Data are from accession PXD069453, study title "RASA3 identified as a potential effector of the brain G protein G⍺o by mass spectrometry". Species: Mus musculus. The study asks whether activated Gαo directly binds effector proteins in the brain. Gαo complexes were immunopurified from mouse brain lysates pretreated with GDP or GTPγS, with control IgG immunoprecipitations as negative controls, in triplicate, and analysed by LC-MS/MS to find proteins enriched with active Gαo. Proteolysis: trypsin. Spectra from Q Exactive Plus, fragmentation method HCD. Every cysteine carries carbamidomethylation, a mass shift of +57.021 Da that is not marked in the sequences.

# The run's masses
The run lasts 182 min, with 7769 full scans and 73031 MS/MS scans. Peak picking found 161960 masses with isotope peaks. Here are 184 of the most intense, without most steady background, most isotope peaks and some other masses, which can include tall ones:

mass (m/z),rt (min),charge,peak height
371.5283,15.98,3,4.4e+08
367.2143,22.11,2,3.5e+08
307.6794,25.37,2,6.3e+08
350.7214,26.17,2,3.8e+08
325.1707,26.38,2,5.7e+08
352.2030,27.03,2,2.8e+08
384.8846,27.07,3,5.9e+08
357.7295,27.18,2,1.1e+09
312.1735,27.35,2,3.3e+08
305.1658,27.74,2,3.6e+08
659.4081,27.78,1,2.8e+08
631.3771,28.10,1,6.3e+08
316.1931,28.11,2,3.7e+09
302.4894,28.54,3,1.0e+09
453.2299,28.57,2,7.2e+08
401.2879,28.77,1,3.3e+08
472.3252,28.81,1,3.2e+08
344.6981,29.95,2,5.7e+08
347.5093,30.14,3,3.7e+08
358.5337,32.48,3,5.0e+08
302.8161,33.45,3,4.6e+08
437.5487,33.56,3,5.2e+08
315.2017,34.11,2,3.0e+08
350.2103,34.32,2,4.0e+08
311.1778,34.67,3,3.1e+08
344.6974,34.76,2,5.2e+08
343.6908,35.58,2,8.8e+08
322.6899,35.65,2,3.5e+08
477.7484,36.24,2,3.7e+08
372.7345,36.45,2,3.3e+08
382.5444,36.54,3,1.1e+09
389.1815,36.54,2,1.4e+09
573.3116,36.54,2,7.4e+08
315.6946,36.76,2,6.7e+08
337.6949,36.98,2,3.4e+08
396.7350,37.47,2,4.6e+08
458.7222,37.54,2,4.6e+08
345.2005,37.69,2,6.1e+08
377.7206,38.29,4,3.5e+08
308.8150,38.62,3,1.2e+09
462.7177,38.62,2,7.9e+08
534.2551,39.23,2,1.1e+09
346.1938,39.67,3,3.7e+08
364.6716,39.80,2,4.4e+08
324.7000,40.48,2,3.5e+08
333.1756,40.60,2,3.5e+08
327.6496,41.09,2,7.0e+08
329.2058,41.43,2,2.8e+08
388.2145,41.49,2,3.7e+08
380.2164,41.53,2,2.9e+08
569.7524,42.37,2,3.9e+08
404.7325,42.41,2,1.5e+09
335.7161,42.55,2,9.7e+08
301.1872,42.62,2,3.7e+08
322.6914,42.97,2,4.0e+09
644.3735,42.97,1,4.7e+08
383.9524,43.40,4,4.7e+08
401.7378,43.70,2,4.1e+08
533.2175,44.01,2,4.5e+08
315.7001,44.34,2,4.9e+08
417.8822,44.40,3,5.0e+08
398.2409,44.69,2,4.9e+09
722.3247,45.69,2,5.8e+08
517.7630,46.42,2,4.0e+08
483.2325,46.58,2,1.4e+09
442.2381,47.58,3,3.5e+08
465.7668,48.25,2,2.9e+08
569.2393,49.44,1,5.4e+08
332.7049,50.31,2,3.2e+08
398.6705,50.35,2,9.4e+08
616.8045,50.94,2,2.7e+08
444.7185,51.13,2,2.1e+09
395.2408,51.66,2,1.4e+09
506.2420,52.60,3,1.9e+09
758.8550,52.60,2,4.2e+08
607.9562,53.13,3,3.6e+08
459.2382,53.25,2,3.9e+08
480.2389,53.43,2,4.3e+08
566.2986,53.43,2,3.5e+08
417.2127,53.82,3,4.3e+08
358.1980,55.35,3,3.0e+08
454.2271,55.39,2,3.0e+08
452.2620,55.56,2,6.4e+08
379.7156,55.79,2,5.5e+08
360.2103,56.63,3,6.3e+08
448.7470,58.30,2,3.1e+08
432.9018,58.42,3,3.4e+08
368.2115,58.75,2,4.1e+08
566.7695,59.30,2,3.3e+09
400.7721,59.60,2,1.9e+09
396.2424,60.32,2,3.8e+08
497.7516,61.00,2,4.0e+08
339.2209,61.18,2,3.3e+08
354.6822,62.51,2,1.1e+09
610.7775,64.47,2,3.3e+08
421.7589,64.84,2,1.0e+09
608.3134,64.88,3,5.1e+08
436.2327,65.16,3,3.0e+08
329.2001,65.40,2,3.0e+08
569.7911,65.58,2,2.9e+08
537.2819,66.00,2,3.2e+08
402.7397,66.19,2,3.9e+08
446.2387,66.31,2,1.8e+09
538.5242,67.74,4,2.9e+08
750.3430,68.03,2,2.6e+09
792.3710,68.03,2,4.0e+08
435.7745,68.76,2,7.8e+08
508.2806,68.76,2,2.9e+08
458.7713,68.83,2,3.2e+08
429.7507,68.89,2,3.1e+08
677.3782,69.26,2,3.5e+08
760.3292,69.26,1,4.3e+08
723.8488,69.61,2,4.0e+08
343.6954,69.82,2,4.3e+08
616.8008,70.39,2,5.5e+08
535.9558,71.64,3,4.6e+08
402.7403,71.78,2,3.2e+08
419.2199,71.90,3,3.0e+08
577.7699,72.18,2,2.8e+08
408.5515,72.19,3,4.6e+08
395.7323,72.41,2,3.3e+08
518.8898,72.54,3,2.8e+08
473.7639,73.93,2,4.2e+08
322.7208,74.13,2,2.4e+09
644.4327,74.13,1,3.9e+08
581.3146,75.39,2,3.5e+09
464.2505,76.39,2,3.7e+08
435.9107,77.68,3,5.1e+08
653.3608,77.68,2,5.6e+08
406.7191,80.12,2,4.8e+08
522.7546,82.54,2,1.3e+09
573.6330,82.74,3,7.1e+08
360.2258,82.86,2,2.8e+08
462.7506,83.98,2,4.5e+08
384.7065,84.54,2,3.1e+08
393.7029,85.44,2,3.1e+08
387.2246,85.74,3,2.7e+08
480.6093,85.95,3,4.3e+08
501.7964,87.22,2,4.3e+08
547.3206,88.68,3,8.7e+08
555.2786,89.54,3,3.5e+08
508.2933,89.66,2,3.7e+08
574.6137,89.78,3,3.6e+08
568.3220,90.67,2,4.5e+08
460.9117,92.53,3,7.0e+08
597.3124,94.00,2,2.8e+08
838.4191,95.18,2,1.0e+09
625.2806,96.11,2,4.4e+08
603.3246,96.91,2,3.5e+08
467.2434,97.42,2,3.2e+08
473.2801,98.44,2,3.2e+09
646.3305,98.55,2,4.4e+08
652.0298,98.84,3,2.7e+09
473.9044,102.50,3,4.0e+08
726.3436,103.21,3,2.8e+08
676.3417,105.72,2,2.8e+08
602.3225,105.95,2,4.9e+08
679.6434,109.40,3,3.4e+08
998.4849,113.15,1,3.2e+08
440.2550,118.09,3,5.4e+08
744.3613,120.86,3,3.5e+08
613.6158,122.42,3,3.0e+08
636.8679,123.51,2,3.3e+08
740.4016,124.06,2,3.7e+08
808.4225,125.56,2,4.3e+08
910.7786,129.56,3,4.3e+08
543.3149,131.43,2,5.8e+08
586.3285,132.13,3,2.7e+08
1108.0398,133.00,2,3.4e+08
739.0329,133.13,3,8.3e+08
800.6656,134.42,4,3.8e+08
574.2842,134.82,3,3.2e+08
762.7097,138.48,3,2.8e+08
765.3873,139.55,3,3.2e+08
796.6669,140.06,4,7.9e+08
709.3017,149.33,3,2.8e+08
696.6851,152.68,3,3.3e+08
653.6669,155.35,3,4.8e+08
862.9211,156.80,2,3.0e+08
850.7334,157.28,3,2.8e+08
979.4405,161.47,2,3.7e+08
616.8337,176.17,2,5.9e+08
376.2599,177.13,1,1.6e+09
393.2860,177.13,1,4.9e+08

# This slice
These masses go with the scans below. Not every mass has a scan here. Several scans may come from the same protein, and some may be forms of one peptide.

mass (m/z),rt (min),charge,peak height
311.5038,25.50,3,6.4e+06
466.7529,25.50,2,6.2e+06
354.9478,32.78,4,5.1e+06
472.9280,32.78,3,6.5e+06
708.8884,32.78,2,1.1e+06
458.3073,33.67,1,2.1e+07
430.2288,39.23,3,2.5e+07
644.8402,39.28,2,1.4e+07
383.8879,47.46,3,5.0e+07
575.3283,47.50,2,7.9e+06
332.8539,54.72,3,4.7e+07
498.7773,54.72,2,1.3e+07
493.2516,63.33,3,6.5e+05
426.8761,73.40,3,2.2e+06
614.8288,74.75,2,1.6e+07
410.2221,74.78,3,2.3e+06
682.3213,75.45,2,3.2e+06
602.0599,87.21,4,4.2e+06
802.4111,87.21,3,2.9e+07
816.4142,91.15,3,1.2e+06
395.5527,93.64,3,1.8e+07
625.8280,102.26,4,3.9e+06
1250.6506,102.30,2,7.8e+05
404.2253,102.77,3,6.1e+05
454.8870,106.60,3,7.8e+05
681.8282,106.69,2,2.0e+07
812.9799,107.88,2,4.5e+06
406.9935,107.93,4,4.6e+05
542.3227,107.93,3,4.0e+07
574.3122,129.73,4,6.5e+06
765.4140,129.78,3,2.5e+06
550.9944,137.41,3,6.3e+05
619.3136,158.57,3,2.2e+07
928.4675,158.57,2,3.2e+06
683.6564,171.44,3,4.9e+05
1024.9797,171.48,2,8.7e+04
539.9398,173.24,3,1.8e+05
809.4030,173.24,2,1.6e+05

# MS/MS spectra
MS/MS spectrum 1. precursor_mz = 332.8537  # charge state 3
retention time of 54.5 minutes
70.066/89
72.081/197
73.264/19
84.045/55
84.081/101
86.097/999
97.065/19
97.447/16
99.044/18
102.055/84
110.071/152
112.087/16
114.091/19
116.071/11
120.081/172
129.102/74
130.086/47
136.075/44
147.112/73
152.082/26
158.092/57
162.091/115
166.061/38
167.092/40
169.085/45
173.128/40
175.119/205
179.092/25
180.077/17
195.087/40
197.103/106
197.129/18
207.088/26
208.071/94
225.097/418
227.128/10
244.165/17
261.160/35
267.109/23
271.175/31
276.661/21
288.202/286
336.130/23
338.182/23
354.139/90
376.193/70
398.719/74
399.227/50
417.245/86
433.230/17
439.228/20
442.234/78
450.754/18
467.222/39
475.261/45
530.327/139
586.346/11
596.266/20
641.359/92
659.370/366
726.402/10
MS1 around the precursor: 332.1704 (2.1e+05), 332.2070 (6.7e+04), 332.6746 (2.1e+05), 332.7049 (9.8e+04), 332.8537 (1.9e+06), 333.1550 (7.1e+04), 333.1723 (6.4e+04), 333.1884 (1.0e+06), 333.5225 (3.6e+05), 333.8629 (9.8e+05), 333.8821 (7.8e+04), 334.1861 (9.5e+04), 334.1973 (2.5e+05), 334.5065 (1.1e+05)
Fragment ions: 84.05 -> immonium E-H2O; 86.10 -> immonium L/I; 102.06 -> immonium E; 110.07 -> immonium H; 112.09 -> immonium R-NH3; 158.09 -> y1-NH3+; 173.13 -> a2+; 175.12 -> y1+; 197.10 -> int SH-CO; 207.09 -> int SH-H2O; 225.10 -> int SH; 267.11 -> int HE; 271.18 -> y2-NH3+; 288.20 -> y2+; 336.13 -> int SHE-H2O; 338.18 -> b3+; 354.14 -> int SHE; 398.72 -> y6++; 417.25 -> y3+; 433.23 -> y7-H2O++; 439.23 -> a4+; 442.23 -> y7++; 467.22 -> b4+; 530.33 -> y4+; 641.36 -> y5-H2O+; 659.37 -> y5+
Peptide call: LSHELELR
Match probability: 99%
Alternatives: none close

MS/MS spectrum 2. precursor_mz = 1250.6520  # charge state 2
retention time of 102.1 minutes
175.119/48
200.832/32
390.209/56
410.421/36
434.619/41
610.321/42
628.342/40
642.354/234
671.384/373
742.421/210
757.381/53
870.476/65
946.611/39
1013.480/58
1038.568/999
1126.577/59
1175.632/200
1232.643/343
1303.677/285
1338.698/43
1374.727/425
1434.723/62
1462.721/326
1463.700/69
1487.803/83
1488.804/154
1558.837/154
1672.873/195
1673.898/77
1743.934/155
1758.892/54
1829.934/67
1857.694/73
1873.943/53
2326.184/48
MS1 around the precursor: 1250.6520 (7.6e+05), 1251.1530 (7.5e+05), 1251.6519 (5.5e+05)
Fragment ions: 175.12 -> y1+; 390.21 -> y3+; 610.32 -> b6-H2O+; 628.34 -> b6+; 671.38 -> y6+; 742.42 -> y7+; 757.38 -> b7+; 870.48 -> y8+; 1013.48 -> b10+; 1038.57 -> y10+; 1126.58 -> b11+; 1175.63 -> y11+; 1232.64 -> y12+; 1303.68 -> y13+; 1374.73 -> y14+; 1462.72 -> b15+; 1487.80 -> y15+; 1558.84 -> y16+; 1672.87 -> y17+; 1743.93 -> y18+; 1758.89 -> b18+; 1829.93 -> b19+; 2326.18 -> b24+
Peptide call: VGELTQEANALAAGHPAQAPAINTR
Match probability: 99%
Alternatives: none close

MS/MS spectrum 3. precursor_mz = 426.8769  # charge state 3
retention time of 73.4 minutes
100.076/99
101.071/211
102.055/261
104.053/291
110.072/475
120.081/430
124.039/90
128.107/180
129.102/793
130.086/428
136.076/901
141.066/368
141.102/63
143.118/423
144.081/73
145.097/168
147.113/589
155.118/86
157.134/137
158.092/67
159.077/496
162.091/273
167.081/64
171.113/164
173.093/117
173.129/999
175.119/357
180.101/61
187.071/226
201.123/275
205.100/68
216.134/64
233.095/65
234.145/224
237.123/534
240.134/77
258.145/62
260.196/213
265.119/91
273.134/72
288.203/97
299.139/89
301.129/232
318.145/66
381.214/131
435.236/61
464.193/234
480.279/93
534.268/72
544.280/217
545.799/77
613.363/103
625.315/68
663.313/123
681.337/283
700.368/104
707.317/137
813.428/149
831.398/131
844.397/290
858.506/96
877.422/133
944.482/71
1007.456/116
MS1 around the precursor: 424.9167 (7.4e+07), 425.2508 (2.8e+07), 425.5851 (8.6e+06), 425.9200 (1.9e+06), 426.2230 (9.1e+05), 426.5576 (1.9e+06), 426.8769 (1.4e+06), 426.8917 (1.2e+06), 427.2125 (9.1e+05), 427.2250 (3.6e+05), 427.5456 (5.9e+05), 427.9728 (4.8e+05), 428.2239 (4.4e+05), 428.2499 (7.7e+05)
Fragment ions: 110.07 -> immonium H; 120.08 -> immonium F; 129.10 -> y1-H2O+; 130.09 -> y1-NH3+; 136.08 -> immonium Y; 143.12 -> a2+; 147.11 -> y1+; 171.11 -> b2+; 216.13 -> y2-H2O+; 234.15 -> y2+; 381.21 -> y3+; 464.19 -> int YYH; 544.28 -> y4+; 681.34 -> y5+; 844.40 -> y6+; 1007.46 -> y7+
Peptide call: VATYYHYFSK
Match probability: 99%
Alternatives: none close

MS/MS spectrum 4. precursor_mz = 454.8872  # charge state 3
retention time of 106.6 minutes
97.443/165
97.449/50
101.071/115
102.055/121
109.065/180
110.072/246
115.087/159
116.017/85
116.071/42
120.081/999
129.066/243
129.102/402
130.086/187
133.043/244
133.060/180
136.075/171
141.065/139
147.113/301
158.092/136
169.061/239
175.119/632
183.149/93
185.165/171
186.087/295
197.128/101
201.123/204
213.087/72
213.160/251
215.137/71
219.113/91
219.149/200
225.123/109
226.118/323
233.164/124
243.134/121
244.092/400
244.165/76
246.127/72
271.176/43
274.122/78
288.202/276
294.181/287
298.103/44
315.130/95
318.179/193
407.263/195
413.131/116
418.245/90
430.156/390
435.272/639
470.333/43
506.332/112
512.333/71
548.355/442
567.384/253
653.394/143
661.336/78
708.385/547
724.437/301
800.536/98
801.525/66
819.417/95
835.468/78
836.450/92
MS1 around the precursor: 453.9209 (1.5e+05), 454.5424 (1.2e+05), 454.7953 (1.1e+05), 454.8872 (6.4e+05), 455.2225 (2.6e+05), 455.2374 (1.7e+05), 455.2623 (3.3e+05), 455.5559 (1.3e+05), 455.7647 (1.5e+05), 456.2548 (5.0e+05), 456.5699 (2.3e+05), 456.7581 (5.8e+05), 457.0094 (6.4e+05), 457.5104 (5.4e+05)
Fragment ions: 101.07 -> immonium Q; 120.08 -> immonium F; 133.04 -> immonium C(cam); 158.09 -> y1-NH3+; 175.12 -> y1+; 244.09 -> b2+; 271.18 -> y2-NH3+; 288.20 -> y2+; 298.10 -> b3-NH3+; 315.13 -> b3+; 413.13 -> b4-NH3+; 418.25 -> y3-NH3+; 430.16 -> b4+; 435.27 -> y3+; 548.36 -> y4+; 708.39 -> y5+; 819.42 -> y6-NH3+; 836.45 -> y6+
Peptide call: DQADPQCLFLR
Match probability: 99%
Alternatives: none close

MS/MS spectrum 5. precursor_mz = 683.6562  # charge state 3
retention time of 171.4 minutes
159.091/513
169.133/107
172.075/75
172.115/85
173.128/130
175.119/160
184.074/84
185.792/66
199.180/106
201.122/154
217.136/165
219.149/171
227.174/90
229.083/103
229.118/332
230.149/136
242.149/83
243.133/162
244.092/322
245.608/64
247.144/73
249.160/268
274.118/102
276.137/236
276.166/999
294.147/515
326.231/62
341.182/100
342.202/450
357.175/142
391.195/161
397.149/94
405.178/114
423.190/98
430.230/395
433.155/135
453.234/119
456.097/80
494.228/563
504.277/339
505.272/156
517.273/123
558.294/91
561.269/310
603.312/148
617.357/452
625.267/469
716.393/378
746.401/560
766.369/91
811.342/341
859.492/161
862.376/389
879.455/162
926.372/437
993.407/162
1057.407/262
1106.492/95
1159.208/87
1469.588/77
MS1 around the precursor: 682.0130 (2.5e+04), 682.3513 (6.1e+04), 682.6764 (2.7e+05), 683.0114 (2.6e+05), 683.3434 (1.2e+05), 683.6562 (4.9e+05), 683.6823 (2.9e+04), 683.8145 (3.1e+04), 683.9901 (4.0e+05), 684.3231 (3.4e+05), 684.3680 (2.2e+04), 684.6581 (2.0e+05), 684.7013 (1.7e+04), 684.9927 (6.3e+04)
Fragment ions: 159.09 -> immonium W; 219.15 -> a2+; 230.15 -> y2-CH4SO+; 247.14 -> b2+; 276.14 -> y2-H2O+; 294.15 -> y2+; 342.20 -> int DLL; 357.18 -> int QDL; 405.18 -> y3-H2O+; 423.19 -> y3+; 430.23 -> y4-CH4SO+; 433.16 -> int MDW; 494.23 -> y4+; 561.27 -> y5-CH4SO+; 603.31 -> b5+; 625.27 -> y5+; 716.39 -> b6+; 811.34 -> y6+; 862.38 -> y7-CH4SO+; 879.46 -> b7+; 926.37 -> y7+; 993.41 -> y8-CH4SO+; 1057.41 -> y8+; 1106.49 -> y9-CH4SO+
Peptide call: VFQDLLYLMDWMAEM(+15.99)K
Match probability: 99%
Alternatives: none close

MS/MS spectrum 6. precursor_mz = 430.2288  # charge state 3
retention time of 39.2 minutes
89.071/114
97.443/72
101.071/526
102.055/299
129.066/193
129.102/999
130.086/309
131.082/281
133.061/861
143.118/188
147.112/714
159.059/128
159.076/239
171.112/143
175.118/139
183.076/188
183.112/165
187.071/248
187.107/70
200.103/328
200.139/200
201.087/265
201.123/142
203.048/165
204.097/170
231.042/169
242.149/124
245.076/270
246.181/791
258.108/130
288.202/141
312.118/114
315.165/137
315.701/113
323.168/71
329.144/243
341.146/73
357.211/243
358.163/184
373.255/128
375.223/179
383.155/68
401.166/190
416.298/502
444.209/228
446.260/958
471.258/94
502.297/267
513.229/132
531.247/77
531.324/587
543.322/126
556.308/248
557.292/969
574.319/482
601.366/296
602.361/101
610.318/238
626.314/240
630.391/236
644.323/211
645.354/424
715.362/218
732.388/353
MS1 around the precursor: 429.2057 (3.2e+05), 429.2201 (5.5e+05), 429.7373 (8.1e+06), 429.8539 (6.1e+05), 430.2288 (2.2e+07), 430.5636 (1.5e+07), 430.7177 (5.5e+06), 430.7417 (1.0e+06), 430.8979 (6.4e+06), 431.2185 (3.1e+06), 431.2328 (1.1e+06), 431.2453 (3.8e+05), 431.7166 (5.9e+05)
Fragment ions: 101.07 -> immonium Q; 102.06 -> immonium E; 129.10 -> y1-H2O+; 130.09 -> y1-NH3+; 131.08 -> int SA-CO; 147.11 -> y1+; 159.08 -> int SA; 183.08 -> int AE-H2O; 183.11 -> b2-NH3+; 200.10 -> int AQ; 200.14 -> b2+; 201.09 -> int AE; 201.12 -> int LS; 245.08 -> int DE; 246.18 -> y2+; 315.17 -> b3+; 329.14 -> int QAE; 357.21 -> y3-H2O+; 358.16 -> int DEL; 375.22 -> y3+; 444.21 -> b4+; 446.26 -> y4+; 556.31 -> y5-H2O+; 557.29 -> b5+; 574.32 -> y5+; 626.31 -> b6-H2O+; 644.32 -> b6+; 645.35 -> y6+; 715.36 -> b7+; 732.39 -> y7+
Peptide call: AKDELSAQAEVK
Match probability: 99%
Alternatives: none close

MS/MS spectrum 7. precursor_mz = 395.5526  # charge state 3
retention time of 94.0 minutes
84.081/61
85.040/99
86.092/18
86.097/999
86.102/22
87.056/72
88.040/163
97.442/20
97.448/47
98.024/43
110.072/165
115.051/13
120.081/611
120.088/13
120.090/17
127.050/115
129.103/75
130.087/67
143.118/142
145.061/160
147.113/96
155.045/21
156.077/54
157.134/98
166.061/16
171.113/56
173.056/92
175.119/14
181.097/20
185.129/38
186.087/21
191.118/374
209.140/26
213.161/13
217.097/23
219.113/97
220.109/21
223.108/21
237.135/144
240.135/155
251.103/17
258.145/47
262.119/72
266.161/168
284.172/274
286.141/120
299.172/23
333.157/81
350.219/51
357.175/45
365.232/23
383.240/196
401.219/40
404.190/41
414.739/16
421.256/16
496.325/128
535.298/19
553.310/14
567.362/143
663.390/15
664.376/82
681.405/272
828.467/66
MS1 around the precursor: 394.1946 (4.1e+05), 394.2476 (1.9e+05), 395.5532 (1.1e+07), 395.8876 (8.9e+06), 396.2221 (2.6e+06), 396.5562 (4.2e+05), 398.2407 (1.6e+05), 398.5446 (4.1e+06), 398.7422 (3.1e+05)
Fragment ions: 84.08 -> immonium K-NH3; 86.10 -> immonium L/I; 87.06 -> immonium N; 88.04 -> a1+; 110.07 -> immonium H; 120.08 -> immonium F; 129.10 -> y1-H2O+; 130.09 -> y1-NH3+; 143.12 -> int GL-CO; 145.06 -> a2+; 147.11 -> y1+; 155.05 -> b2-H2O+; 157.13 -> int LA-CO; 171.11 -> int GL; 173.06 -> b2+; 185.13 -> int LA; 186.09 -> int NA; 191.12 -> int AF-CO; 209.14 -> int VH-CO; 213.16 -> int IV; 219.11 -> int AF; 237.14 -> int VH; 258.15 -> a3+; 262.12 -> int FN; 266.16 -> y2-H2O+; 284.17 -> y2+; 286.14 -> b3+; 299.17 -> int NAI; 333.16 -> int AFN; 350.22 -> int IVH; 357.18 -> b4+; 365.23 -> y3-H2O+; 383.24 -> y3+; 414.74 -> y7++; 421.26 -> int AIVH; 496.33 -> y4+; 567.36 -> y5+; 664.38 -> y6-NH3+; 681.41 -> y6+; 828.47 -> y7+
Peptide call: DGLAFNAIVHK
Match probability: 99%
Alternatives: none close

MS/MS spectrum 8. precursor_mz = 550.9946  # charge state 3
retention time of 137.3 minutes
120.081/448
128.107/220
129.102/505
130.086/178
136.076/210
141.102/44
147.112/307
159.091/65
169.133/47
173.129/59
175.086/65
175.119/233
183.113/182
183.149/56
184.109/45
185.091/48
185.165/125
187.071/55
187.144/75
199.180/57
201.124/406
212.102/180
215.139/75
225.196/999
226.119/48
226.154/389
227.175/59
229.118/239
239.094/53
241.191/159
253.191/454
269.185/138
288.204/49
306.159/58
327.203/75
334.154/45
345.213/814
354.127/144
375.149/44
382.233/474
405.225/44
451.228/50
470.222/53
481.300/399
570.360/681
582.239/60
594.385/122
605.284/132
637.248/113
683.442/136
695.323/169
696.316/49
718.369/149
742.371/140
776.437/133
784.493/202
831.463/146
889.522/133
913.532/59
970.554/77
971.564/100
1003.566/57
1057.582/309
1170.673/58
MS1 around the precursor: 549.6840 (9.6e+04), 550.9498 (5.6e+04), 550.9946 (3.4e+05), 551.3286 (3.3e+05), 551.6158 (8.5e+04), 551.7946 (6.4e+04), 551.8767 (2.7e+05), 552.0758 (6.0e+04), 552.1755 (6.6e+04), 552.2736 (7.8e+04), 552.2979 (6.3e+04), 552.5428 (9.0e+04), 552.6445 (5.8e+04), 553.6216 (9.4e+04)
Fragment ions: 129.10 -> y1-H2O+; 130.09 -> y1-NH3+; 147.11 -> y1+; 173.13 -> int LS-CO; 183.11 -> int LS-H2O; 187.07 -> int GE; 187.14 -> int TL-CO; 201.12 -> int LS; 215.14 -> int TL; 225.20 -> a2+; 226.15 -> int PK; 229.12 -> int EV; 253.19 -> b2+; 327.20 -> y3-H2O+; 345.21 -> y3+; 375.15 -> int SGET; 382.23 -> b3+; 481.30 -> b4+; 570.36 -> y5+; 594.39 -> b5+; 683.44 -> y6+; 784.49 -> y7+; 913.53 -> y8+; 970.55 -> y9+; 1057.58 -> y10+; 1170.67 -> y11+
Peptide call: (+26.02)-LLEVLSGETLPKPTK
Match probability: 90%
Alternatives: none close

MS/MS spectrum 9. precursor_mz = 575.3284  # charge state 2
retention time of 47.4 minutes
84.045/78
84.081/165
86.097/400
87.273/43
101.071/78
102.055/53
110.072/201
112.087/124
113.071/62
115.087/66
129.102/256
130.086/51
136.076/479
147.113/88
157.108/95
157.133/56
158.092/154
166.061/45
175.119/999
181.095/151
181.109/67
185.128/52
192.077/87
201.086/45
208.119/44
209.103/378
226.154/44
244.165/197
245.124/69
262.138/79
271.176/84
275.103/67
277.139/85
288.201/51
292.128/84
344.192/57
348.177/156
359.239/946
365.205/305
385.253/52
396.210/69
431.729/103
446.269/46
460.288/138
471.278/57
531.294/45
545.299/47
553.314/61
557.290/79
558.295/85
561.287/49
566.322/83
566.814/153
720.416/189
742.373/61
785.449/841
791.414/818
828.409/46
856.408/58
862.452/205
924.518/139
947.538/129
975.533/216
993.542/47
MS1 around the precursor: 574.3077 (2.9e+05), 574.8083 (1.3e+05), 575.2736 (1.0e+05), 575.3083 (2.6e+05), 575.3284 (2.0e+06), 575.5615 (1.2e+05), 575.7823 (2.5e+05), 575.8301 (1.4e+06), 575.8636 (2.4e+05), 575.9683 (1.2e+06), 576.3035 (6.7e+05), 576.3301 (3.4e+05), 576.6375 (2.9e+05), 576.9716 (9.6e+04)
Fragment ions: 86.10 -> immonium L/I; 110.07 -> immonium H; 112.09 -> immonium R-NH3; 157.11 -> y1-H2O+; 157.13 -> int AL-CO; 158.09 -> y1-NH3+; 175.12 -> y1+; 181.11 -> a2+; 185.13 -> int AL; 209.10 -> b2+; 271.18 -> y2-NH3+; 288.20 -> y2+; 348.18 -> b3-NH3+; 359.24 -> y3+; 365.21 -> b3+; 396.21 -> b7++; 431.73 -> b8++; 471.28 -> y8++; 531.29 -> y9-NH3++; 566.32 -> parent-H2O++; 566.81 -> parent-NH3++; 785.45 -> y7+; 791.41 -> b7+; 862.45 -> b8+; 924.52 -> y8-NH3+; 947.54 -> a9+; 975.53 -> b9+
Peptide call: AHRPTLDALR
Match probability: 99%
Alternatives: none close

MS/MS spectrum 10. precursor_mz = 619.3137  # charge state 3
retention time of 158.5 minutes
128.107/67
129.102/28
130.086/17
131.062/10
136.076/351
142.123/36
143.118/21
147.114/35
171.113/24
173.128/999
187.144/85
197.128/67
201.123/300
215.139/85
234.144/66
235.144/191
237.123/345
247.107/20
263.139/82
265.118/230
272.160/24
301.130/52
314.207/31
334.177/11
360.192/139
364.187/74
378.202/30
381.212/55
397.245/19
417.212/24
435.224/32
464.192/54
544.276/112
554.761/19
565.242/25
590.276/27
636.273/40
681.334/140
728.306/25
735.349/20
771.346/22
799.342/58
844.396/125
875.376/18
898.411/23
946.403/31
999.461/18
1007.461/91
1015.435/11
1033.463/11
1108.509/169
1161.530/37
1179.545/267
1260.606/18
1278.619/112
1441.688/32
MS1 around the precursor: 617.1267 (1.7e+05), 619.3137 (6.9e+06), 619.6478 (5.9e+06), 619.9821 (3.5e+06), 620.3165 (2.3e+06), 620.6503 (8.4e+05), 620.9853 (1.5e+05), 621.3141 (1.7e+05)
Compared with scan 3, this peptide measures about 577.31 Da heavier. Recurring here: that scan's y1+, y2+, y3+, y4+, y5+, y6+ and y7+.
Fragment ions: 129.10 -> y1-H2O+; 130.09 -> y1-NH3+; 136.08 -> immonium Y; 143.12 -> int VA-CO; 147.11 -> y1+; 171.11 -> int VA; 173.13 -> a2+; 187.14 -> int IT-CO; 197.13 -> int IT-H2O; 201.12 -> b2+; 215.14 -> int IT; 234.14 -> y2+; 235.14 -> int YV-CO; 237.12 -> int TY-CO; 247.11 -> int TY-H2O; 263.14 -> int YV; 265.12 -> int TY; 272.16 -> int VAT; 301.13 -> int YH; 314.21 -> b3+; 334.18 -> int YVA; 360.19 -> int ITY-H2O; 364.19 -> y3-NH3+; 378.20 -> int ITY; 381.21 -> y3+; 397.25 -> b4-H2O+; 435.22 -> int TYVA; 464.19 -> int YYH; 544.28 -> y4+; 554.76 -> y8++; 565.24 -> int TYYH; 590.28 -> y9++; 681.33 -> y5+; 844.40 -> y6+; 1007.46 -> y7+; 1108.51 -> y8+; 1161.53 -> y9-H2O+; 1179.55 -> y9+; 1260.61 -> y10-H2O+; 1278.62 -> y10+; 1441.69 -> y11+
Peptide call: SIITYVATYYHYFSK
Match probability: 99%
Alternatives: none close

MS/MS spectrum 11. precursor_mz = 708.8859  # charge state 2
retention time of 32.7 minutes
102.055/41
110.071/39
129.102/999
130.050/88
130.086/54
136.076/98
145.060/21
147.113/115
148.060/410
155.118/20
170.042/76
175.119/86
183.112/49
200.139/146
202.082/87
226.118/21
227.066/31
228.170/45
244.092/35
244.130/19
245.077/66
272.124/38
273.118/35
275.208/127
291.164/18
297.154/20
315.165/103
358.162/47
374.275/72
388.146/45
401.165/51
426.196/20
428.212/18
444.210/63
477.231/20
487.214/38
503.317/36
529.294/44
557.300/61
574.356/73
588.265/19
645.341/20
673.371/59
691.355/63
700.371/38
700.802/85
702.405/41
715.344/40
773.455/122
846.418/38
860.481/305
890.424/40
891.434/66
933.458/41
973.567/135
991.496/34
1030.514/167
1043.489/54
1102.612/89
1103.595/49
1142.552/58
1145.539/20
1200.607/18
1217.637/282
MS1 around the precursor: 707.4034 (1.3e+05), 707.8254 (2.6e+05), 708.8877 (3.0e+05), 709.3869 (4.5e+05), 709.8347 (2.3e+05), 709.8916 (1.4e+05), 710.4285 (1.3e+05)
Relative to scan 6, this peptide measures about 128.09 Da heavier. The peaks in common include scan 6's b2+, b3+, b4+, b5+ and y1+. Shifted by that mass: that scan's y2+ to 374.28 (y3+ here), y3+ to 503.32 (y4+ here), y4+ to 574.36 (y5+ here), y5+ to 702.41 (y6+ here), y6+ to 773.46 (y7+ here).
Fragment ions: 102.06 -> immonium E; 129.10 -> y1-H2O+; 130.09 -> y1-NH3+; 147.11 -> y1+; 183.11 -> b2-NH3+; 200.14 -> b2+; 275.21 -> y2+; 297.15 -> b3-H2O+; 315.17 -> b3+; 358.16 -> int DEL; 374.28 -> y3+; 426.20 -> b4-H2O+; 428.21 -> int QAEV; 444.21 -> b4+; 503.32 -> y4+; 529.29 -> a5+; 557.30 -> b5+; 574.36 -> y5+; 673.37 -> y12++; 700.37 -> parent-NH3++; 702.41 -> y6+; 773.46 -> y7+; 860.48 -> y8+; 973.57 -> y9+; 1043.49 -> b10+; 1102.61 -> y10+; 1142.55 -> b11+; 1200.61 -> y11-NH3+; 1217.64 -> y11+
Peptide call: AKDELSAQAEVKK
Match probability: 99%
Alternatives: none close

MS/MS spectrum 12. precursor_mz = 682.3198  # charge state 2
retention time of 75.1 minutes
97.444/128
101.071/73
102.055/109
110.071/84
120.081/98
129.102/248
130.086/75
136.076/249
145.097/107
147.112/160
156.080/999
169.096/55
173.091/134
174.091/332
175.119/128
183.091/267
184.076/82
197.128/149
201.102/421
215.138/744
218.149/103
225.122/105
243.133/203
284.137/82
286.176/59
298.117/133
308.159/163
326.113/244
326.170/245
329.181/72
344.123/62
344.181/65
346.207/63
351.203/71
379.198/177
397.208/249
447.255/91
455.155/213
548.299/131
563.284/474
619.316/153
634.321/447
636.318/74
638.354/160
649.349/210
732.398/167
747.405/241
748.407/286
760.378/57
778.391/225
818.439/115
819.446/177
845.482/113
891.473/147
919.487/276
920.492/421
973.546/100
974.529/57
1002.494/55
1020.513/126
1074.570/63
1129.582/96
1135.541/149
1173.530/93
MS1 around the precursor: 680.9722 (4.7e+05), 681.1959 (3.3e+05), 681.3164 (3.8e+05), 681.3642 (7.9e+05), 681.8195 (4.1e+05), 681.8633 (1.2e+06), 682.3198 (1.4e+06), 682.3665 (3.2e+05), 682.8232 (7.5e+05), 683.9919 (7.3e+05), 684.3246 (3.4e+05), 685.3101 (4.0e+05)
Fragment ions: 101.07 -> immonium Q; 102.06 -> immonium E; 129.10 -> y1-H2O+; 130.09 -> y1-NH3+; 147.11 -> y1+; 201.10 -> a1+; 218.15 -> y2+; 326.11 -> b2-H2O+; 326.17 -> int LET-H2O; 329.18 -> y3-NH3+; 344.12 -> b2+; 344.18 -> int LET; 346.21 -> y3+; 447.26 -> y4+; 455.16 -> b3-H2O+; 548.30 -> y5+; 649.35 -> y6+; 760.38 -> y7-H2O+; 778.39 -> y7+; 891.47 -> y8+; 1020.51 -> y9+; 1135.54 -> y10+
Peptide call: (+42.01)-WDELETTTQAK
Match probability: 85%
Alternatives: none close

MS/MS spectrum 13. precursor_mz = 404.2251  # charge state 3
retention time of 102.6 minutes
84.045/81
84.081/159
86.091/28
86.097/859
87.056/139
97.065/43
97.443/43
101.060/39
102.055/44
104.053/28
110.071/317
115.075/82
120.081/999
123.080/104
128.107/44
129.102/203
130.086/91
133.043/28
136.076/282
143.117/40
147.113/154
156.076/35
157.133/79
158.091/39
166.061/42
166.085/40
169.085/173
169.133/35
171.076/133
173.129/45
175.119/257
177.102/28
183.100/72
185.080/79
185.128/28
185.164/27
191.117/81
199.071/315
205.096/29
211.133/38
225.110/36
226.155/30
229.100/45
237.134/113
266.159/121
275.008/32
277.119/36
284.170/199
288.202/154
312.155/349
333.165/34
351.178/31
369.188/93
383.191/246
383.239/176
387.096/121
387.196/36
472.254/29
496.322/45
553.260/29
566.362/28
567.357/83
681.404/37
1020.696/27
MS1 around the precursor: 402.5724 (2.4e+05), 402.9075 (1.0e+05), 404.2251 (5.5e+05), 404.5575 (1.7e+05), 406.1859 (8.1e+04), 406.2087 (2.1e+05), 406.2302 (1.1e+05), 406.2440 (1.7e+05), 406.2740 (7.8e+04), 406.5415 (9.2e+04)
Relative to scan 7, this peptide measures about 26.02 Da heavier. Shared peaks include scan 7's y1+, y2+, y3+, y4+, y5+ and y6+. Moved by the same mass: that scan's b2+ to 199.07, b3+ to 312.16, b4+ to 383.19.
Fragment ions: 84.08 -> immonium K-NH3; 86.10 -> immonium L/I; 87.06 -> immonium N; 110.07 -> immonium H; 120.08 -> immonium F; 129.10 -> y1-H2O+; 130.09 -> y1-NH3+; 147.11 -> y1+; 157.13 -> int LA-CO; 171.08 -> a2+; 185.13 -> int LA; 199.07 -> b2+; 237.13 -> int VH; 266.16 -> y2-H2O+; 284.17 -> y2+; 312.16 -> b3+; 383.19 -> b4+; 383.24 -> y3+; 496.32 -> y4+; 567.36 -> y5+; 681.40 -> y6+
Peptide call: (+26.02)-DGLAFNAIVHK
Match probability: 90%
Alternatives: none close

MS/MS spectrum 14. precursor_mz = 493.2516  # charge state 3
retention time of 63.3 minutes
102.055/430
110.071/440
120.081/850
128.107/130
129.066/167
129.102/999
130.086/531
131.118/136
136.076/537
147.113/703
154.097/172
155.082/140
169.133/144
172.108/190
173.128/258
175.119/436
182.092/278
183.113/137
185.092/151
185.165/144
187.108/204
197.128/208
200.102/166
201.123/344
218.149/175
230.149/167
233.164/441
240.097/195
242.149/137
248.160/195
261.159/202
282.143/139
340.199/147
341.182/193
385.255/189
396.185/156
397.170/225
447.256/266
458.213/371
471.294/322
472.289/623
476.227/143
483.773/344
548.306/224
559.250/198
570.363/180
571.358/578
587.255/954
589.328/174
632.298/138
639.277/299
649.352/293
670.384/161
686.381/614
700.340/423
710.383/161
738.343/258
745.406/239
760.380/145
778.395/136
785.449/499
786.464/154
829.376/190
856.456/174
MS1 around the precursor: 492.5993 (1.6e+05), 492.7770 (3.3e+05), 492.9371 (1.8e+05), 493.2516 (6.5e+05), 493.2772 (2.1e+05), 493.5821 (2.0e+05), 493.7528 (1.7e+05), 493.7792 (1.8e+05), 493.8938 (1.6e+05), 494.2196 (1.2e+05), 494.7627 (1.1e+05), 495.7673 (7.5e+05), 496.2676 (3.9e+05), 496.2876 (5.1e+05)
Against scan 12, the neutral mass is about 114.11 Da heavier. Recurring here: that scan's y1+, y2+, y4+, y5+, y6+ and y7+.
Fragment ions: 102.06 -> immonium E; 129.10 -> y1-H2O+; 130.09 -> y1-NH3+; 147.11 -> y1+; 201.12 -> y2-NH3+; 218.15 -> y2+; 447.26 -> y4+; 458.21 -> b3+; 548.31 -> y5+; 587.26 -> b4+; 649.35 -> y6+; 700.34 -> b5+; 760.38 -> y7-H2O+; 778.40 -> y7+; 829.38 -> b6+
Peptide call: RWDELETTTQAK
Match probability: 90%
Alternatives: none close

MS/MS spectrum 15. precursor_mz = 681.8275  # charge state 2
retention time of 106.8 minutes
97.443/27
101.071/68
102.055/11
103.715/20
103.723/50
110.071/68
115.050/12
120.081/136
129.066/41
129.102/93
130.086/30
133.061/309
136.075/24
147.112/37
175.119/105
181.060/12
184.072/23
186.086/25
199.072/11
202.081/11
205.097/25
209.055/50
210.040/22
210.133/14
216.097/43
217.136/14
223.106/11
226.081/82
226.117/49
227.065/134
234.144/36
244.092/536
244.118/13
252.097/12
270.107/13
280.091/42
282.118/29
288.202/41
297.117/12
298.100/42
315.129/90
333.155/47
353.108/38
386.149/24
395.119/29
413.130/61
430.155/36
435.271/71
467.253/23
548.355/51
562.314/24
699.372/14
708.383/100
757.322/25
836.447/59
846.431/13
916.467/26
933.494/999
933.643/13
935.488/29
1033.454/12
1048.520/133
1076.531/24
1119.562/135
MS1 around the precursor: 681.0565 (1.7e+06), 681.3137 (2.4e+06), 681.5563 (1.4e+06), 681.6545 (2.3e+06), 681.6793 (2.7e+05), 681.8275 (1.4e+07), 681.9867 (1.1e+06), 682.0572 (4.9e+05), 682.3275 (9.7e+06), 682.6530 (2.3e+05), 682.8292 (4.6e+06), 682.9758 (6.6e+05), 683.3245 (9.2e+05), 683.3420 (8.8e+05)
The same neutral mass as scan 4, at another charge and at about the same time. The peaks in common include that scan's b3+, b4+, y1+, y2+, y3+, y4+, y5+ and y6+.
Fragment ions: 101.07 -> immonium Q; 120.08 -> immonium F; 175.12 -> y1+; 216.10 -> a2+; 226.08 -> b2-H2O+; 226.12 -> int PQ; 227.07 -> b2-NH3+; 244.09 -> b2+; 288.20 -> y2+; 297.12 -> b3-H2O+; 298.10 -> b3-NH3+; 315.13 -> b3+; 386.15 -> int PQC; 413.13 -> b4-NH3+; 430.16 -> b4+; 435.27 -> y3+; 467.25 -> y7++; 548.36 -> y4+; 708.38 -> y5+; 836.45 -> y6+; 916.47 -> y7-NH3+; 933.49 -> y7+; 1048.52 -> y8+; 1119.56 -> y9+
Peptide call: DQADPQCLFLR
Match probability: 99%
Alternatives: none close

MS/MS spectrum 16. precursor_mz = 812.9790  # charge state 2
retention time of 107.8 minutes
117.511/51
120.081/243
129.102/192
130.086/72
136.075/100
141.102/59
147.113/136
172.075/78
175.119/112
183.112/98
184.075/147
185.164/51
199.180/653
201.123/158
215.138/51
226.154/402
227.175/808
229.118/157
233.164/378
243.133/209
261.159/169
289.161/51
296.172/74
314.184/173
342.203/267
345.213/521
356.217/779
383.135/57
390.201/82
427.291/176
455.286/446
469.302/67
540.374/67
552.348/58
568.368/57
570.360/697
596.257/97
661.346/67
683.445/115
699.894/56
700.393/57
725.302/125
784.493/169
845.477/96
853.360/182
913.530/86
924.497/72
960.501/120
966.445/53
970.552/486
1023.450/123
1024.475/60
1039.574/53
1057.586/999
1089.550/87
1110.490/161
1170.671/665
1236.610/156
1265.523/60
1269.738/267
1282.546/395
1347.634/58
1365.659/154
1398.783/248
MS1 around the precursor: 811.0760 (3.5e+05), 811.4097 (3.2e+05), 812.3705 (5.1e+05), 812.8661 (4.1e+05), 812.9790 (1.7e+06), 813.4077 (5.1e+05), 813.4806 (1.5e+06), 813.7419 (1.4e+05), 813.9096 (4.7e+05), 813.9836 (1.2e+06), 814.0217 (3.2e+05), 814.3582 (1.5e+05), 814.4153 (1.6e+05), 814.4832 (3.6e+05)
Compared with scan 8, this peptide measures about 26.02 Da lighter. Recurring here: scan 8's y3+, y5+, y6+, y7+, y8+, y9+, y10+ and y11+. Shifted by that mass: scan 8's b2+ to 227.18, b3+ to 356.22, b4+ to 455.29, b5+ to 568.37.
Fragment ions: 129.10 -> y1-H2O+; 130.09 -> y1-NH3+; 147.11 -> y1+; 183.11 -> int LS-H2O; 199.18 -> a2+; 201.12 -> int LS; 215.14 -> int TL; 226.15 -> int PK; 227.18 -> b2+; 229.12 -> int EV; 243.13 -> int LE; 342.20 -> int LEV; 345.21 -> y3+; 356.22 -> b3+; 427.29 -> a4+; 455.29 -> b4+; 540.37 -> a5+; 552.35 -> y5-H2O+; 568.37 -> b5+; 570.36 -> y5+; 683.45 -> y6+; 699.89 -> y13++; 700.39 -> y13++ isotope; 784.49 -> y7+; 913.53 -> y8+; 924.50 -> b9-H2O+; 970.55 -> y9+; 1039.57 -> y10-H2O+; 1057.59 -> y10+; 1170.67 -> y11+; 1269.74 -> y12+; 1398.78 -> y13+
Peptide call: LLEVLSGETLPKPTK
Match probability: 99%
Alternatives: none close

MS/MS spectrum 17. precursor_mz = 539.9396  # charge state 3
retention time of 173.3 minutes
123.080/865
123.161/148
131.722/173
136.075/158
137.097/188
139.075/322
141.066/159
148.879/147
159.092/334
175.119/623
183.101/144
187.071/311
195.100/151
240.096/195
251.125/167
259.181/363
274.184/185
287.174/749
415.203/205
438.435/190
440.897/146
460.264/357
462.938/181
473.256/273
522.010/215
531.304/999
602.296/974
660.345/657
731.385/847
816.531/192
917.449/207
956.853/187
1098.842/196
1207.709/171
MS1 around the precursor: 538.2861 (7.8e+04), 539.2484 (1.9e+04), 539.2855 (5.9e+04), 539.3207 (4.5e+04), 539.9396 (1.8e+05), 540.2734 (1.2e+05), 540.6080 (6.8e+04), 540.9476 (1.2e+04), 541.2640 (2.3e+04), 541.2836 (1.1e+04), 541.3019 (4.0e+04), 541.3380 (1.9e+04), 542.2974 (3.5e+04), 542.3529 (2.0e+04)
Fragment ions: 159.09 -> immonium W; 175.12 -> y1+; 187.07 -> int GE; 259.18 -> a2+; 274.18 -> y2+; 287.17 -> b2+; 460.26 -> y3+; 473.26 -> b3+; 531.30 -> y4+; 602.30 -> b4+; 660.35 -> y5+; 731.39 -> y6+; 917.45 -> y8+
Peptide call: (+26.02)-FLWEVGEAEAWVR
Match probability: 85%
Alternatives: none close

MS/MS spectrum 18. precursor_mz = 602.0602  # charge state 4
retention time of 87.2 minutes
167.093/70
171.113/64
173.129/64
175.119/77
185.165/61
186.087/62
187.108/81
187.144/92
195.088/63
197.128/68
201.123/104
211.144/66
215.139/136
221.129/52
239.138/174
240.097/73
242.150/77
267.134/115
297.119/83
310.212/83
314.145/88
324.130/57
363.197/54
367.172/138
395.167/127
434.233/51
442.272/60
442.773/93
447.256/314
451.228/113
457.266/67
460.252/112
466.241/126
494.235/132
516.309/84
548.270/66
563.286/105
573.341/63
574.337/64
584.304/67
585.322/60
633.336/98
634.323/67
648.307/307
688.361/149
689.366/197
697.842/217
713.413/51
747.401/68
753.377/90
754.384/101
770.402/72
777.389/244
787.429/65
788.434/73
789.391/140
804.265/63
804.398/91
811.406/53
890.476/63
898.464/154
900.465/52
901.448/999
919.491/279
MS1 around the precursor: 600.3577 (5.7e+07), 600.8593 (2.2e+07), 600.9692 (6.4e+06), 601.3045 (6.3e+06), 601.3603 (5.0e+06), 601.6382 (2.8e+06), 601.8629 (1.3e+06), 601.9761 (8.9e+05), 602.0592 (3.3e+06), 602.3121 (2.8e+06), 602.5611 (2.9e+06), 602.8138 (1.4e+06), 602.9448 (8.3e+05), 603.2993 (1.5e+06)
Fragment ions: 175.12 -> y1+; 187.14 -> a2+; 197.13 -> b2-H2O+; 215.14 -> b2+; 310.21 -> b3-H2O+; 314.15 -> int QGQ; 324.13 -> int EGH; 363.20 -> y3+; 395.17 -> int AEGH; 434.23 -> y4+; 451.23 -> y9++; 457.27 -> b4+; 548.27 -> y11++; 585.32 -> b5+; 648.31 -> y13++; 697.84 -> y14++; 753.38 -> b7-NH3+; 754.38 -> y15++; 770.40 -> b7+; 804.40 -> y8+; 898.46 -> b8+; 901.45 -> y9+
Peptide call: LTLEQGQQLVAEGHPGANQASTR
Match probability: 99%
Alternatives: none close

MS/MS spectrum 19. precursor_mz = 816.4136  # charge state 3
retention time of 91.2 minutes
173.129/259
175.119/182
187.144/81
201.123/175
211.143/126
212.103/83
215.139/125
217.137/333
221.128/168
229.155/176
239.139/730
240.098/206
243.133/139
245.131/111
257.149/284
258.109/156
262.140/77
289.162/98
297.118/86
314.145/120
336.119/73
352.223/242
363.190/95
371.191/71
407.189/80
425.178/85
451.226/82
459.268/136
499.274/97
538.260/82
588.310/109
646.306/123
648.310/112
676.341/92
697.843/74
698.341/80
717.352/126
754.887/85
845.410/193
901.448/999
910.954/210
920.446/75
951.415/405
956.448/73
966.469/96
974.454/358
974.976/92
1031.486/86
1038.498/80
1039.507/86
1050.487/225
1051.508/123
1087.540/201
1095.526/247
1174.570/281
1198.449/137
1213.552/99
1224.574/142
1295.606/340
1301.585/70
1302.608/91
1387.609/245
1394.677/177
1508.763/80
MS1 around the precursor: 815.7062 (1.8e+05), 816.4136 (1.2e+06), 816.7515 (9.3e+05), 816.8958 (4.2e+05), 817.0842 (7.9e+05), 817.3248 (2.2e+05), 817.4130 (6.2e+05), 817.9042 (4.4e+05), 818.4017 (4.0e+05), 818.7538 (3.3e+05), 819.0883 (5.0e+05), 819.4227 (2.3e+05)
Against scan 18, the neutral mass is about 42.01 Da heavier. The peaks in common include that scan's y1+, y9+, y9++, y13++ and y14++. Shifted by that mass: scan 18's b2+ to 257.15, b4+ to 499.27.
Fragment ions: 175.12 -> y1+; 187.14 -> int TL-CO; 215.14 -> int TL; 229.16 -> a2+; 239.14 -> b2-H2O+; 240.10 -> int EQ-H2O; 243.13 -> int LE; 257.15 -> b2+; 258.11 -> int EQ; 314.15 -> int QGQ; 352.22 -> b3-H2O+; 371.19 -> int LEQ; 451.23 -> y9++; 499.27 -> b4+; 648.31 -> y13++; 676.34 -> y6+; 697.84 -> y14++; 698.34 -> y14++ isotope; 901.45 -> y9+; 910.95 -> y18++; 966.47 -> y19-NH3++; 974.98 -> y19++; 1038.50 -> y10+; 1039.51 -> y20++; 1087.54 -> y21-NH3++; 1095.53 -> y11+; 1224.57 -> y12+; 1295.61 -> y13+; 1394.68 -> y14+
Peptide call: (+42.01)-LTLEQGQQLVAEGHPGANQASTR
Match probability: 85%
Alternatives: none close

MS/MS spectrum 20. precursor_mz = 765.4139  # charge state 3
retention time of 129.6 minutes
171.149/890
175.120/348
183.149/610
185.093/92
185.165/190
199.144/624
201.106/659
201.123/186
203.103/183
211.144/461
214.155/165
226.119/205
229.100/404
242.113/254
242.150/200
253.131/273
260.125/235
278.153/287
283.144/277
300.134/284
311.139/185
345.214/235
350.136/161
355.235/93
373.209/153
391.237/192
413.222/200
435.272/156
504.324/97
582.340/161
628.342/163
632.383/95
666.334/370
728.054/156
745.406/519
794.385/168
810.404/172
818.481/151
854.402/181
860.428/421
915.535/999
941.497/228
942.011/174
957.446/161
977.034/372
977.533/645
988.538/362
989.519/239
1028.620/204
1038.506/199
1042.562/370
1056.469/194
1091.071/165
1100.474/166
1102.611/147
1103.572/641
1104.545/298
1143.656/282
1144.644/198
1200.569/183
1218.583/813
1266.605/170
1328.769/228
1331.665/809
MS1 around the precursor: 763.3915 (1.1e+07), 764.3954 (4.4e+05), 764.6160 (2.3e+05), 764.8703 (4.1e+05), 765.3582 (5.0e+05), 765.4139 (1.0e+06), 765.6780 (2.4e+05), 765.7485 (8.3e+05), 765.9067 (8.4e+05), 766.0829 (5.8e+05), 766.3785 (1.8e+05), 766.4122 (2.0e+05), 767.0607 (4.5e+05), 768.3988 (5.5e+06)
Fragment ions: 183.15 -> a2+; 211.14 -> b2+; 278.15 -> y2+; 355.24 -> int QLL; 391.24 -> y3+; 413.22 -> b4+; 504.32 -> y4+; 632.38 -> y5+; 818.48 -> y7+; 915.54 -> y8+; 941.50 -> y17++; 977.03 -> y18++; 977.53 -> y18++ isotope; 1028.62 -> y9+; 1042.56 -> y19++; 1091.07 -> y20++; 1143.66 -> y10+; 1266.61 -> b12+; 1328.77 -> y12+
Peptide call: LPMASSLEHGKDLPSVQLLMK
Match probability: 99%
Alternatives: none close

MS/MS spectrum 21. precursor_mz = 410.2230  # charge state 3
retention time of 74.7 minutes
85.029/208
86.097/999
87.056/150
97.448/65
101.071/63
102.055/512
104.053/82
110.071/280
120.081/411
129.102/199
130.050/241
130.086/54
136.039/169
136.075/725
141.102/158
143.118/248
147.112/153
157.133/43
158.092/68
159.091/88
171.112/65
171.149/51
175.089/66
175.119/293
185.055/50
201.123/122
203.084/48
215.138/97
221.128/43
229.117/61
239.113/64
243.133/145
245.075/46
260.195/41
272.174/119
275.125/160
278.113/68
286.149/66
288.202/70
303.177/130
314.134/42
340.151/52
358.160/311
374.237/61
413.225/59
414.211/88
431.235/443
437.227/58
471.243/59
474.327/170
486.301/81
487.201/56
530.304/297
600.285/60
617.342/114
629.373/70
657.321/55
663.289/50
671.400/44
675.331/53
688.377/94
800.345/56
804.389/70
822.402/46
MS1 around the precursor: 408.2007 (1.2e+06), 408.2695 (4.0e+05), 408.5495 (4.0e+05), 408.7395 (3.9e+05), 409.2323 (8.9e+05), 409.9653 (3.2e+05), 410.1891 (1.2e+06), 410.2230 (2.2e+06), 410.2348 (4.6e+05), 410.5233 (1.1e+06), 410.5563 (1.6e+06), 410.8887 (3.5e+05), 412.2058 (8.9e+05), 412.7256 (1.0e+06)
Fragment ions: 86.10 -> immonium L/I; 101.07 -> immonium Q; 102.06 -> immonium E; 158.09 -> y1-NH3+; 175.12 -> y1+; 215.14 -> a2+; 243.13 -> b2+; 286.15 -> y2-NH3+; 303.18 -> y2+; 340.15 -> b3-H2O+; 358.16 -> b3+; 413.23 -> y3-H2O+; 414.21 -> y3-NH3+; 431.24 -> y3+; 471.24 -> b4+; 487.20 -> int EDLE; 530.30 -> y4+; 600.29 -> b5+; 629.37 -> y5+
Peptide call: LEDLEVVQQR
Match probability: 99%
Alternatives: none close

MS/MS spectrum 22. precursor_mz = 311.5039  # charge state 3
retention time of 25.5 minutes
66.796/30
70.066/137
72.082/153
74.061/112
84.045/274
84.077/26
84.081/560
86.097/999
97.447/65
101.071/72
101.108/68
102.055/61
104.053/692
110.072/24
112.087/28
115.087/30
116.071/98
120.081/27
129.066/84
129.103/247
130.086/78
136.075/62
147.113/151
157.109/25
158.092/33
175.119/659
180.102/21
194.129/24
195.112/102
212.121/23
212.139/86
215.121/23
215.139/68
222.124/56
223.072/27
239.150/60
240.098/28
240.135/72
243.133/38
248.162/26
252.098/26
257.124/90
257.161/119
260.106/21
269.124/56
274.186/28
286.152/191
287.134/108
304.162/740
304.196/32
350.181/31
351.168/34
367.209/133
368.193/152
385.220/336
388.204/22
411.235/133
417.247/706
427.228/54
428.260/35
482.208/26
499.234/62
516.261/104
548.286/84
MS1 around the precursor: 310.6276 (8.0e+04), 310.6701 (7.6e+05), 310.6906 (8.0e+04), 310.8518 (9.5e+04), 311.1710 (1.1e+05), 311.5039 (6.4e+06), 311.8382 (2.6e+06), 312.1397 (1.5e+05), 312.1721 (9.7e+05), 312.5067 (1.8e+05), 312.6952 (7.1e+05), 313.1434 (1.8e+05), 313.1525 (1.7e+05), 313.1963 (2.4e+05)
Fragment ions: 84.05 -> immonium E-H2O; 84.08 -> immonium K-NH3; 86.10 -> immonium L/I; 101.07 -> immonium Q; 101.11 -> a1+; 102.06 -> immonium E; 104.05 -> immonium M; 112.09 -> immonium R-NH3; 120.08 -> b2-H2O++; 157.11 -> y1-H2O+; 158.09 -> y1-NH3+; 175.12 -> y1+; 215.14 -> int LE-CO; 239.15 -> b2-H2O+; 240.14 -> b2-NH3+; 243.13 -> int LE; 257.12 -> int QQ; 257.16 -> b2+; 260.11 -> int QM; 286.15 -> y2-H2O+; 287.13 -> y2-NH3+; 304.16 -> y2+; 367.21 -> b3-H2O+; 368.19 -> b3-NH3+; 385.22 -> b3+; 417.25 -> y3+; 499.23 -> b4-NH3+; 516.26 -> b4+; 548.29 -> y4+
Peptide call: KQQMLER
Match probability: 99%
Alternatives: none close

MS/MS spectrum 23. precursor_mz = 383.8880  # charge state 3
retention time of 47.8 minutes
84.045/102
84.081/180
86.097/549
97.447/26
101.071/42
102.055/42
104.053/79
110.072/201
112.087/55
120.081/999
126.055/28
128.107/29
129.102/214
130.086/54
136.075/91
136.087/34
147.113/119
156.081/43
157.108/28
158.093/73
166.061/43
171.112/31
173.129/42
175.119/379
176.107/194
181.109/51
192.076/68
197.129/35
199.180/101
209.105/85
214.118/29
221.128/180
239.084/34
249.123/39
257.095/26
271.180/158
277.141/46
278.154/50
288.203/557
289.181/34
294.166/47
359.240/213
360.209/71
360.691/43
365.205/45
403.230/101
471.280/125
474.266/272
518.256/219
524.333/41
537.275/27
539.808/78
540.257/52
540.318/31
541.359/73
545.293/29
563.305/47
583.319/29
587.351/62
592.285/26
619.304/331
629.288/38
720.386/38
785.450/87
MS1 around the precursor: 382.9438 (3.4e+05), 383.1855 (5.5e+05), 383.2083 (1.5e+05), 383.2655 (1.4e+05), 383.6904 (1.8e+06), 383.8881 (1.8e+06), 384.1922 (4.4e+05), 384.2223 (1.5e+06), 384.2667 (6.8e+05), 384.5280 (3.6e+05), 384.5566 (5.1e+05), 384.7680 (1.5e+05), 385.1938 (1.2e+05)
The same neutral mass as scan 9, at another charge and at about the same time. The peaks in common include scan 9's b2+, b3+, y1+, y2+, y3+, y7+ and y8++.
Fragment ions: 86.10 -> immonium L/I; 110.07 -> immonium H; 112.09 -> immonium R-NH3; 157.11 -> y1-H2O+; 158.09 -> y1-NH3+; 175.12 -> y1+; 181.11 -> a2+; 209.11 -> b2+; 288.20 -> y2+; 294.17 -> int HR; 359.24 -> y3+; 360.21 -> y9+++; 365.21 -> b3+; 471.28 -> y8++; 474.27 -> y4+; 539.81 -> y9++; 545.29 -> b5-H2O+; 563.31 -> b5+; 587.35 -> y5+; 785.45 -> y7+
Peptide call: AHRPTLDALR
Match probability: 99%
Alternatives: none close

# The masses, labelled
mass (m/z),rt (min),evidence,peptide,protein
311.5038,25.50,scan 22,KQQMLER,Sptbn2
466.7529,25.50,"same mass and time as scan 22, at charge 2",KQQMLER,Sptbn2
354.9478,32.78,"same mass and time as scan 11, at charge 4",AKDELSAQAEVKK,Sptbn2
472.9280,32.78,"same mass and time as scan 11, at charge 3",AKDELSAQAEVKK,Sptbn2
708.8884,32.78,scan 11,AKDELSAQAEVKK,Sptbn2
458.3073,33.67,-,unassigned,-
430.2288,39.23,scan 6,AKDELSAQAEVK,Sptbn2
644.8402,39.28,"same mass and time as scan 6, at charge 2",AKDELSAQAEVK,Sptbn2
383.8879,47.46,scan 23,AHRPTLDALR,Sptbn2
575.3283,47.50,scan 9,AHRPTLDALR,Sptbn2
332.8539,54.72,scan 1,LSHELELR,Sptbn2
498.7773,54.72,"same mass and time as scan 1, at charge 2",LSHELELR,Sptbn2
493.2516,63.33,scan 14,RWDELETTTQAK,Sptbn2
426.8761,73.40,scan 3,VATYYHYFSK,Sptbn2
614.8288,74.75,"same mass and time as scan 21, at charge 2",LEDLEVVQQR,Sptbn2
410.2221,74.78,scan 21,LEDLEVVQQR,Sptbn2
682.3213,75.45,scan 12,(+42.01)-WDELETTTQAK,Sptbn2
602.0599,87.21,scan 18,LTLEQGQQLVAEGHPGANQASTR,Sptbn2
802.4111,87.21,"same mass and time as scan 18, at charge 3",LTLEQGQQLVAEGHPGANQASTR,Sptbn2
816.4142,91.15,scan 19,(+42.01)-LTLEQGQQLVAEGHPGANQASTR,Sptbn2
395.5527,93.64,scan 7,DGLAFNAIVHK,Sptbn2
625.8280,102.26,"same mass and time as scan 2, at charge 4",VGELTQEANALAAGHPAQAPAINTR,Sptbn2
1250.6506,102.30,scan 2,VGELTQEANALAAGHPAQAPAINTR,Sptbn2
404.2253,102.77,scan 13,(+26.02)-DGLAFNAIVHK,Sptbn2
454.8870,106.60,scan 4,DQADPQCLFLR,Sptbn2
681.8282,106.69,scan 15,DQADPQCLFLR,Sptbn2
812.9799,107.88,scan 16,LLEVLSGETLPKPTK,Sptbn2
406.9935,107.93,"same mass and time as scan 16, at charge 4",LLEVLSGETLPKPTK,Sptbn2
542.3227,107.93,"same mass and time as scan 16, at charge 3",LLEVLSGETLPKPTK,Sptbn2
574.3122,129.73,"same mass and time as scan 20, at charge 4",LPMASSLEHGKDLPSVQLLMK,Sptbn2
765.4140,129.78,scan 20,LPMASSLEHGKDLPSVQLLMK,Sptbn2
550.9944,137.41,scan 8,(+26.02)-LLEVLSGETLPKPTK,Sptbn2
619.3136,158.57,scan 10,SIITYVATYYHYFSK,Sptbn2
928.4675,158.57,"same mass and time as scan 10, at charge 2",SIITYVATYYHYFSK,Sptbn2
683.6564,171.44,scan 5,VFQDLLYLMDWMAEM(+15.99)K,Sptbn2
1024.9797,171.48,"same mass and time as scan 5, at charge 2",VFQDLLYLMDWMAEM(+15.99)K,Sptbn2
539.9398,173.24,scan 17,(+26.02)-FLWEVGEAEAWVR,Sptbn2
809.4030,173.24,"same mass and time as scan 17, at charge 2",(+26.02)-FLWEVGEAEAWVR,Sptbn2

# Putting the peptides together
- Scans 1, 2, 3, 4, 5, 6, 7, 8, 9, 10, 11, 12, 13, 14, 15, 16, 17, 18, 19, 20, 21, 22 and 23: 18 peptides of Spectrin beta chain (Sptbn2, Q68FG2). These scans cover residues 94-108, 207-217, 268-282, 536-551, 646-658, 699-721, 798-807, 884-893, 1015-1039, 1134-1144, 1364-1375, 1424-1430, 1508-1528, 1573-1580 and 1617-1629 of its 2388 residues.